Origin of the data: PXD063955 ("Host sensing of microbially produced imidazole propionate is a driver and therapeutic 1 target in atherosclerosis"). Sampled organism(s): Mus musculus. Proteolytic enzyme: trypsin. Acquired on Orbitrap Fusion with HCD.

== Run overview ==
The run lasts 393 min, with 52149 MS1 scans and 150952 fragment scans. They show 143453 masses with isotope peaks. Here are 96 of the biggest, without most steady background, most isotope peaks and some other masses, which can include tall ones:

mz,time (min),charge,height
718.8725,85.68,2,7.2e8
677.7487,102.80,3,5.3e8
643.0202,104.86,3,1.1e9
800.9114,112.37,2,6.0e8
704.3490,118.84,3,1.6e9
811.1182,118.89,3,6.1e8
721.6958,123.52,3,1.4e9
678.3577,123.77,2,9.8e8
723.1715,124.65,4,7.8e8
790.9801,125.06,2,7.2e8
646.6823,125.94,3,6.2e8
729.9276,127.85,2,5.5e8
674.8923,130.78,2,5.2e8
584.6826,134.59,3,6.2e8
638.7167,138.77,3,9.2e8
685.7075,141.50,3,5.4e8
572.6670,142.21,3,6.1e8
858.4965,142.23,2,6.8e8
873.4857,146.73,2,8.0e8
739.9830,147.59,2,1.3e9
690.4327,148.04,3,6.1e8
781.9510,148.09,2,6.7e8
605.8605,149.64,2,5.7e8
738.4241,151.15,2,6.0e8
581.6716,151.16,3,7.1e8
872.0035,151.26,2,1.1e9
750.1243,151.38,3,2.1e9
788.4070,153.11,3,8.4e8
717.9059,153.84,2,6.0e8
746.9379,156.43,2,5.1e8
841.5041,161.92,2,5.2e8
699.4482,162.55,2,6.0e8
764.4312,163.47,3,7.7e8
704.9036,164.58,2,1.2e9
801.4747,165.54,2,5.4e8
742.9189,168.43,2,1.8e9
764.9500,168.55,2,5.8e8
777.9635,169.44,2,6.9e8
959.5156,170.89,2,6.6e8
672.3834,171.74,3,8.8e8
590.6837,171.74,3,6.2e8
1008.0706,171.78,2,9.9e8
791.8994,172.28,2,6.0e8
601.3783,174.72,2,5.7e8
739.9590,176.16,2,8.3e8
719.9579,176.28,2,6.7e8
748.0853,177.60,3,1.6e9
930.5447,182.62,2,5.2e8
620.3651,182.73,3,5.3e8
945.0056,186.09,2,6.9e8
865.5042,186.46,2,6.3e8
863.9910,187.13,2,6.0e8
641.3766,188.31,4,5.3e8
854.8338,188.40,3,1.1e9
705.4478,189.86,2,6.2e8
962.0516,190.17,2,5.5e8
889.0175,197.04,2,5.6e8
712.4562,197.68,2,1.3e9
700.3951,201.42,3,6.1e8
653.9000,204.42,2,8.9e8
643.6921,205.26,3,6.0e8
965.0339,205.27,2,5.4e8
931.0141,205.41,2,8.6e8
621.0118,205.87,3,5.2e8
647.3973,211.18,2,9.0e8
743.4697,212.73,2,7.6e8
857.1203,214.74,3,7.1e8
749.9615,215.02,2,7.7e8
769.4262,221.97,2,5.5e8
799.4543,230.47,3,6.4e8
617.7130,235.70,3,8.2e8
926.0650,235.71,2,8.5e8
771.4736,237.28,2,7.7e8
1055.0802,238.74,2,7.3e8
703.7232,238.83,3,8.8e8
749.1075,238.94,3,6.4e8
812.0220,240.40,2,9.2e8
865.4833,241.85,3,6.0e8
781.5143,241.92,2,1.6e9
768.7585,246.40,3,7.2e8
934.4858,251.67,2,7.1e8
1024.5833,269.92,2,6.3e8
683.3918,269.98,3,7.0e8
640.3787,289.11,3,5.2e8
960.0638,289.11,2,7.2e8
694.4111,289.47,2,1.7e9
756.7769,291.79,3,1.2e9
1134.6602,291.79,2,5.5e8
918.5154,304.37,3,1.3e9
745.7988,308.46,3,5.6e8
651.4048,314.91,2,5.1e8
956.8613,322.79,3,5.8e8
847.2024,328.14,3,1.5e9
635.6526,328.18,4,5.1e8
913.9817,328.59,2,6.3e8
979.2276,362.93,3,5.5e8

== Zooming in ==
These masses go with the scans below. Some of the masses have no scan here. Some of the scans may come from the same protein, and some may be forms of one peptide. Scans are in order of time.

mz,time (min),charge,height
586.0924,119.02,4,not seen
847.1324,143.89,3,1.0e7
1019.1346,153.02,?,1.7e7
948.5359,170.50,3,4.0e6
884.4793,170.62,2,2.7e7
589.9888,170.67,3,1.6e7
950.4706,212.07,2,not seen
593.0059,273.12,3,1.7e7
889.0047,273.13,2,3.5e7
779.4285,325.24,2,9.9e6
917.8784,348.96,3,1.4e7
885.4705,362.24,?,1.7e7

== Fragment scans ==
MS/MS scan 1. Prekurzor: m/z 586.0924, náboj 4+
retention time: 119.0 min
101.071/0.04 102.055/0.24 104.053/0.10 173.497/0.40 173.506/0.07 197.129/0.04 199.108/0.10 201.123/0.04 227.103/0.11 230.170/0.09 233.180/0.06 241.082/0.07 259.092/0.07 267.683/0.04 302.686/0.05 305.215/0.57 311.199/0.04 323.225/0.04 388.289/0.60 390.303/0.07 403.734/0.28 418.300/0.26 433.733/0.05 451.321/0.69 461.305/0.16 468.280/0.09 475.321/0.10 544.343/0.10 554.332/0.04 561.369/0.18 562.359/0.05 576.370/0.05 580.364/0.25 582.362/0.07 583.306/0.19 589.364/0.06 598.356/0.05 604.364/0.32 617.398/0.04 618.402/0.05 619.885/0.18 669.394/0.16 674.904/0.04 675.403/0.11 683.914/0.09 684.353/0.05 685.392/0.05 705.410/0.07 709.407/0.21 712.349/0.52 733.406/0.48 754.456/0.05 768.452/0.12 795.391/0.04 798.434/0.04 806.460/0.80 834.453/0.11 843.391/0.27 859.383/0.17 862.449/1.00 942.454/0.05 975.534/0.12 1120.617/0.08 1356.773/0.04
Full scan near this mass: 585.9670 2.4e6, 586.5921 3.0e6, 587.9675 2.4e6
Putative IDs:
1. [TMTpro]-IGEEEIQK[TMTpro]PEEK[TMTpro]	very strong, 99%
Protein: Splicing factor 3A subunit 1 (Sf3a1, Q8K4Z5)
Marked peaks:
101.071  Imm-Q
102.055  Imm-E
199.108  int(PE-CO)
227.103  int(PE)
241.082  int(EE-H2O)
259.092  int(EE)
305.215  whole tag
390.303  a1
403.734  y4^2
418.300  b1
451.321  y1
475.321  b2
561.369  int(QK[TMTpro])
576.370  a3
580.364  y2
604.364  b3
619.885  y5^2
674.904  y6-H2O^2
675.403  y6-NH3^2
683.914  y6^2
705.410  a4
709.407  y3
733.406  b4
768.452  b8^2
806.460  y4
834.453  a5
862.449  b5
975.534  b6

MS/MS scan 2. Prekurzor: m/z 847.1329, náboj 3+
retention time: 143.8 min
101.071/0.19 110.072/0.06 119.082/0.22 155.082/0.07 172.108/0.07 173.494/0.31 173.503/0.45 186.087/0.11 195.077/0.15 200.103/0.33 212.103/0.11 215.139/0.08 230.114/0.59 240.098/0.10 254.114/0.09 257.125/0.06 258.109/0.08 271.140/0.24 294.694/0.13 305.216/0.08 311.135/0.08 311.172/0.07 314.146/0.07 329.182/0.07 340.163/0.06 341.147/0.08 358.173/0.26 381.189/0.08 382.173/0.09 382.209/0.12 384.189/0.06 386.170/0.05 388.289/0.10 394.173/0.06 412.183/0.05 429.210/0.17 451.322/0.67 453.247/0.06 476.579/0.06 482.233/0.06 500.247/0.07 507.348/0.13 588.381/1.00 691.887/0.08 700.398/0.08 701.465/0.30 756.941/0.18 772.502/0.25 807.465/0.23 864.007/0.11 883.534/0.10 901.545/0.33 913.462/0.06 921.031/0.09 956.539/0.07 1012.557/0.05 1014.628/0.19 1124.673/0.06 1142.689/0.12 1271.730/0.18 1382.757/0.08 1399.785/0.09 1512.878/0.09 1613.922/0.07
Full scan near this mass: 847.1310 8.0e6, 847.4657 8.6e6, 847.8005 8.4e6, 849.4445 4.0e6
Putative IDs:
1. TQQAAQANITLQEQIEAIHK[TMTpro]	very strong, 99%
Protein: Splicing factor 3A subunit 1 (Sf3a1, Q8K4Z5)
Marked peaks:
101.071  Imm-Q
110.072  Imm-H
172.108  int(QA-CO)
186.087  int(AN)
200.103  int(QA)
212.103  b2-H2O
215.139  int(IT)
230.114  b2
240.098  int(QE-H2O)
257.125  int(QQ)
258.109  int(QE)
271.140  int(QAA)
294.694  y2^2
305.216  whole tag
311.172  int(NIT-H2O)
314.146  int(QAN)
329.182  int(NIT)
340.163  b3-H2O
341.147  b3-NH3
358.173  b3
386.170  int(QEQ)
412.183  b4-NH3
429.210  b4
451.322  y1
482.233  b5-H2O
500.247  b5
588.381  y2
691.887  y9-NH3^2
700.398  y9^2
701.465  y3
756.941  y10^2
772.502  y4
807.465  y11^2
864.007  y12^2
883.534  y5-H2O
901.545  y5
921.031  y13^2
956.539  y14^2
1014.628  y6
1124.673  y7-H2O
1142.689  y7
1271.730  y8
1382.757  y9-NH3
1399.785  y9
1512.878  y10
1613.922  y11

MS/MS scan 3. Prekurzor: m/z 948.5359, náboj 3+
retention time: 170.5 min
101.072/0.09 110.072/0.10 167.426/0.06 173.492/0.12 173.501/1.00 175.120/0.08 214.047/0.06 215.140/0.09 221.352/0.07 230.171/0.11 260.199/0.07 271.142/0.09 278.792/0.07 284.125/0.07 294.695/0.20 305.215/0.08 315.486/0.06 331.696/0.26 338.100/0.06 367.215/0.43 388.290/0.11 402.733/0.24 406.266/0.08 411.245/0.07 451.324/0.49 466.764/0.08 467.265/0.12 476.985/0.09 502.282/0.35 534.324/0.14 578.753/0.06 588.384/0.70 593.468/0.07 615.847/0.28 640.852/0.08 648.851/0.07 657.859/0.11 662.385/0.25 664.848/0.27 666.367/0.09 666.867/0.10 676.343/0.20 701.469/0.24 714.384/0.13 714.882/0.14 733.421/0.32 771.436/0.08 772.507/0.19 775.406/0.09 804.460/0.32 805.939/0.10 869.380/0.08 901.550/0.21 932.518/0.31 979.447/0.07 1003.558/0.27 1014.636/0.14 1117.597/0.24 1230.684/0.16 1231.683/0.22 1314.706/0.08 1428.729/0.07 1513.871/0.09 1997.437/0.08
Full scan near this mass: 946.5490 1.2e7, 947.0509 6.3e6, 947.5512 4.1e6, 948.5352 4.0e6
Relative to scan 2, this peptide measures about 304.21 Da heavier. Shared peaks include scan 2's y1, y2, y2^2, y3, y4, y5 and y6. Moved by the same mass: scan 2's b2 to 534.324, b3 to 662.385, b4 to 733.421, b5 to 804.460.
Putative IDs:
1. [TMTpro]-TQQAAQANITLQEQIEAIHK[TMTpro]	very strong, 99%
Protein: Splicing factor 3A subunit 1 (Sf3a1, Q8K4Z5)
Marked peaks:
101.072  Imm-Q
110.072  Imm-H
215.140  int(IT)
271.142  int(QAA)
294.695  y2^2
305.215  whole tag
406.266  b1
451.324  y1
534.324  b2
588.384  y2
662.385  b3
701.469  y3
733.421  b4
772.507  y4
804.460  b5
901.550  y5
932.518  b6
1003.558  b7
1014.636  y6
1117.597  b8
1230.684  b9
1231.683  b9+i
1314.706  b10-NH3

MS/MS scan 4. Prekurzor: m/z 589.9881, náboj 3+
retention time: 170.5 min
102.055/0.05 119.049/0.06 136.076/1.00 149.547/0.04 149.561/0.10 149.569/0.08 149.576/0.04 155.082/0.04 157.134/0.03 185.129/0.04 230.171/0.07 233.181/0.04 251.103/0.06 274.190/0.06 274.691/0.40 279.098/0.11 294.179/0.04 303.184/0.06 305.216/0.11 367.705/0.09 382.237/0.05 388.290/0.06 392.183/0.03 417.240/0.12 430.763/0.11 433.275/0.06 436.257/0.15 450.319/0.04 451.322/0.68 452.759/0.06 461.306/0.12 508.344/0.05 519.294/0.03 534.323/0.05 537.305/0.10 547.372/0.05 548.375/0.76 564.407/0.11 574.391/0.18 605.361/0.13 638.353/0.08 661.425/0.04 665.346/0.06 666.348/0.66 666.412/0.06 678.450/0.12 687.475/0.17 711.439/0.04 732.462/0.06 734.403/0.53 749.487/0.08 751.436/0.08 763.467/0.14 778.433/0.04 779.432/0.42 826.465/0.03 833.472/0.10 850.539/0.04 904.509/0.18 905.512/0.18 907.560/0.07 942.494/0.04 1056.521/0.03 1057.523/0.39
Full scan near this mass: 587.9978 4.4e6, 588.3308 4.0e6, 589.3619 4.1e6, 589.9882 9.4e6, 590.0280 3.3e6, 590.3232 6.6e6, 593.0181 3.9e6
Putative IDs:
1. [TMTpro]-MTELYDYPK[TMTpro]	very strong, 99%
Protein: Prolyl endopeptidase (Prep, Q9QUR6)
Marked peaks:
102.055  Imm-E
136.076  Imm-Y
251.103  int(YD-CO)
274.691  y2^2
279.098  int(YD)
305.216  whole tag
392.183  int(LYD)
436.257  b1
451.322  y1
519.294  b2-H2O
537.305  b2
548.375  y2
638.353  a3
666.348  b3
711.439  y3
751.436  a4
779.432  b4
826.465  y4
942.494  b5
1057.523  b6
Likely co-fragmented peptide: [TMTpro]-QTAEVALANLK[TMTpro] [z=3] - b2 534.323, y2 564.407, b3 605.361, y3 678.450, b4 734.403, y4 749.487, b5 833.472, b6 904.509

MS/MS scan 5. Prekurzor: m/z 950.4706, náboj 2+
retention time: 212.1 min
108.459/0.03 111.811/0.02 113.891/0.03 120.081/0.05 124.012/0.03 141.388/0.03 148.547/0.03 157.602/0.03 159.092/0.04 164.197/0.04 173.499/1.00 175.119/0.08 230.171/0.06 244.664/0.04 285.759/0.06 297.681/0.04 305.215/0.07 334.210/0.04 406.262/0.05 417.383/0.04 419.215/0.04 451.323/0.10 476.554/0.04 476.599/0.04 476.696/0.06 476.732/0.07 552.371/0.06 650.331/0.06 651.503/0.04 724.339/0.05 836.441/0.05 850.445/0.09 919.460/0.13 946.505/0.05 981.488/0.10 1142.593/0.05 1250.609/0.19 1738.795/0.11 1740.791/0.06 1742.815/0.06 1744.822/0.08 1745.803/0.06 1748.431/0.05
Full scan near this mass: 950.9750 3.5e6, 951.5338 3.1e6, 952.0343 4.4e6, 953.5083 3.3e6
Putative IDs:
1. [TMTpro]-TEDSLMPEEEFLR	strong, 90%
Protein: Splicing factor 3A subunit 1 (Sf3a1, Q8K4Z5)
Marked peaks:
120.081  Imm-F
175.119  y1
305.215  whole tag
406.262  b1
650.331  b3
850.445  b5
919.460  y7
981.488  b6
1250.609  y10

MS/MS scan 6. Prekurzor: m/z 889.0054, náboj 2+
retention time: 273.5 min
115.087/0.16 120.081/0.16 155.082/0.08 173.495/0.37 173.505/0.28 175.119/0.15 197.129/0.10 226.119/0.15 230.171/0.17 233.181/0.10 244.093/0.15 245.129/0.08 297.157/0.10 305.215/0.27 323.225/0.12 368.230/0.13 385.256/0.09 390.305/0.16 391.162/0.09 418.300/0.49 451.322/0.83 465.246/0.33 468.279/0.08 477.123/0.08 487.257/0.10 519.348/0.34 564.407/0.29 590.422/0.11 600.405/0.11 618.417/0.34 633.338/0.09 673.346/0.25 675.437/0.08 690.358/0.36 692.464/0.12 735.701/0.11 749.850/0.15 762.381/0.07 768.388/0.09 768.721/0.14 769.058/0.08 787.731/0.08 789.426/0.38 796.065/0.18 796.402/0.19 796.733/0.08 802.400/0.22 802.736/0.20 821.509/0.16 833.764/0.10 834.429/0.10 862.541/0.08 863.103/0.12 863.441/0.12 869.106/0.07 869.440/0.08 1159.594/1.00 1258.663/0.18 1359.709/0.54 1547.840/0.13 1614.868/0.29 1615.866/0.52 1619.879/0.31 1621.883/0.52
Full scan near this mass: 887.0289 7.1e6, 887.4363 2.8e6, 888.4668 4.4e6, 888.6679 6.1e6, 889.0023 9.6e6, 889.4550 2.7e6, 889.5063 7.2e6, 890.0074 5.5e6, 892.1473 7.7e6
Putative IDs:
1. [TMTpro]-ITVPFLEQC[Carbamidomethyl]PIR	very strong, 99%
Protein: Prolyl endopeptidase (Prep, Q9QUR6)
Marked peaks:
120.081  Imm-F
175.119  y1
305.215  whole tag
368.230  y3-NH3
385.256  y3
390.305  a1
418.300  b1
487.257  int(PFLE)
519.348  b2
590.422  a3
600.405  b3-H2O
618.417  b3
673.346  y5
862.541  b5
1159.594  y9
1258.663  y10
1359.709  y11

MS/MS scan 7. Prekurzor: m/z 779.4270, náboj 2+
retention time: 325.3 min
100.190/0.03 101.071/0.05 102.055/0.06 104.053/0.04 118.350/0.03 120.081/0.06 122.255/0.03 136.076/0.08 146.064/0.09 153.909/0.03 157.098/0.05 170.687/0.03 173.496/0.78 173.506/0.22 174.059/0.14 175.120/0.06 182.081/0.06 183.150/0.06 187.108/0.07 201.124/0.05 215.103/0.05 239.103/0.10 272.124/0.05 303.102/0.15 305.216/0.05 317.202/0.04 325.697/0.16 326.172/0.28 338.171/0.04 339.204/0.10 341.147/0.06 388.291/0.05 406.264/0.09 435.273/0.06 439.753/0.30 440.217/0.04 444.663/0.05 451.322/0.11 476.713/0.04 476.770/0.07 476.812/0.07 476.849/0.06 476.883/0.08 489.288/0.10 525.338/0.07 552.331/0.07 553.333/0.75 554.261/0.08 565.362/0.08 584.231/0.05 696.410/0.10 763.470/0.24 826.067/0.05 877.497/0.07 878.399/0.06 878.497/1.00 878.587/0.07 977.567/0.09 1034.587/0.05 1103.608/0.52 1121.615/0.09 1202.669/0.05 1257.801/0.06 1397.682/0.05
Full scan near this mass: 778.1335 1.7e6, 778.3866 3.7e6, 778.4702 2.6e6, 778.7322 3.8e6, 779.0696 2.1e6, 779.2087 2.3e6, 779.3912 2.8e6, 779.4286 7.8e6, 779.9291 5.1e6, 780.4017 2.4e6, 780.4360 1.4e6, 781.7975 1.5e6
Putative IDs:
1. [TMTpro]-TFPLDVGSVVGY	very strong, 99%
Protein: Prolyl endopeptidase (Prep, Q9QUR6)
Marked peaks:
120.081  Imm-F
136.076  Imm-Y
157.098  int(VG)
182.081  y1
187.108  int(SV)
215.103  int(DV)
239.103  y2
272.124  int(DVG)
305.216  whole tag
326.172  int(PLD)
338.171  y3
406.264  b1
525.338  a2
553.333  b2
763.470  b4
878.497  b5
977.567  b6
1034.587  b7
1103.608  b8-H2O
1121.615  b8
1202.669  b9-H2O

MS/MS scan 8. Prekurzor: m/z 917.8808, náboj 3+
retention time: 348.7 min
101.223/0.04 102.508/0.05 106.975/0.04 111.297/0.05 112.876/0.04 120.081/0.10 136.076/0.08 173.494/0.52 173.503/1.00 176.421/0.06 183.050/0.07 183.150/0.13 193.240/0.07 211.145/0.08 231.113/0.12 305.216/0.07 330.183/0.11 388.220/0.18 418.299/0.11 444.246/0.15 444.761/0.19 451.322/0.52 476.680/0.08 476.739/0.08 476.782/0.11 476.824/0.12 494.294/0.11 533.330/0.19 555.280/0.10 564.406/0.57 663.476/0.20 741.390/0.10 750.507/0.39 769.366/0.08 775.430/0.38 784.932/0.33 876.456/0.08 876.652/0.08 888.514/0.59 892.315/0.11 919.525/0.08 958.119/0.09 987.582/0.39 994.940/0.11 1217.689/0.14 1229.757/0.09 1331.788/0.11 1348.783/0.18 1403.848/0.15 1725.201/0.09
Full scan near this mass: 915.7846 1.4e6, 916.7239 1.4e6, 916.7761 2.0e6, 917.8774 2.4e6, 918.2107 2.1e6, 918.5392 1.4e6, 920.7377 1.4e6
Putative IDs:
1. [TMTpro]-LN[Deamidated]GQGLVFTLPLTDQVSVIK[TMTpro]	very strong, 98%
Protein: Splicing factor 3A subunit 1 (Sf3a1, Q8K4Z5)
Marked peaks:
120.081  Imm-F
183.150  int(LP-CO)
211.145  int(LP)
305.216  whole tag
418.299  b1
451.322  y1
533.330  b2
555.280  int(PLTDQ)
564.406  y2
663.476  y3
750.507  y4
775.430  b5
888.514  b6
987.582  b7
1217.689  b9-H2O
1348.783  b10
1403.848  y10

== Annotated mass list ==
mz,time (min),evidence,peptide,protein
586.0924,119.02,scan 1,[TMTpro]-IGEEEIQK[TMTpro]PEEK[TMTpro],Sf3a1
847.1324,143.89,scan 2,TQQAAQANITLQEQIEAIHK[TMTpro],Sf3a1
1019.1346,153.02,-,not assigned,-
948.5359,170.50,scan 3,[TMTpro]-TQQAAQANITLQEQIEAIHK[TMTpro],Sf3a1
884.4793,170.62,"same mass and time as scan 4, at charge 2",[TMTpro]-MTELYDYPK[TMTpro],Prep
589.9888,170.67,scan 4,[TMTpro]-MTELYDYPK[TMTpro],Prep
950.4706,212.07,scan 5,[TMTpro]-TEDSLMPEEEFLR,Sf3a1
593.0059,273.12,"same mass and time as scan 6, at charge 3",[TMTpro]-ITVPFLEQC[Carbamidomethyl]PIR,Prep
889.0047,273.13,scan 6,[TMTpro]-ITVPFLEQC[Carbamidomethyl]PIR,Prep
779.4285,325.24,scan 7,[TMTpro]-TFPLDVGSVVGY,Prep
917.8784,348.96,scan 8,[TMTpro]-LN[Deamidated]GQGLVFTLPLTDQVSVIK[TMTpro],Sf3a1
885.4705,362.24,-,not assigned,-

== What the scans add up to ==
- Scans 1, 2, 3, 5 and 8: 4 peptides of Splicing factor 3A subunit 1 (Sf3a1, Q8K4Z5). These scans cover residues 486-497, 510-529, 685-697 and 720-739 of its 791 residues.
- Scans 4, 6 and 7: 3 peptides of Prolyl endopeptidase (Prep, Q9QUR6). These scans cover residues 49-60, 67-75 and 374-385 of its 710 residues.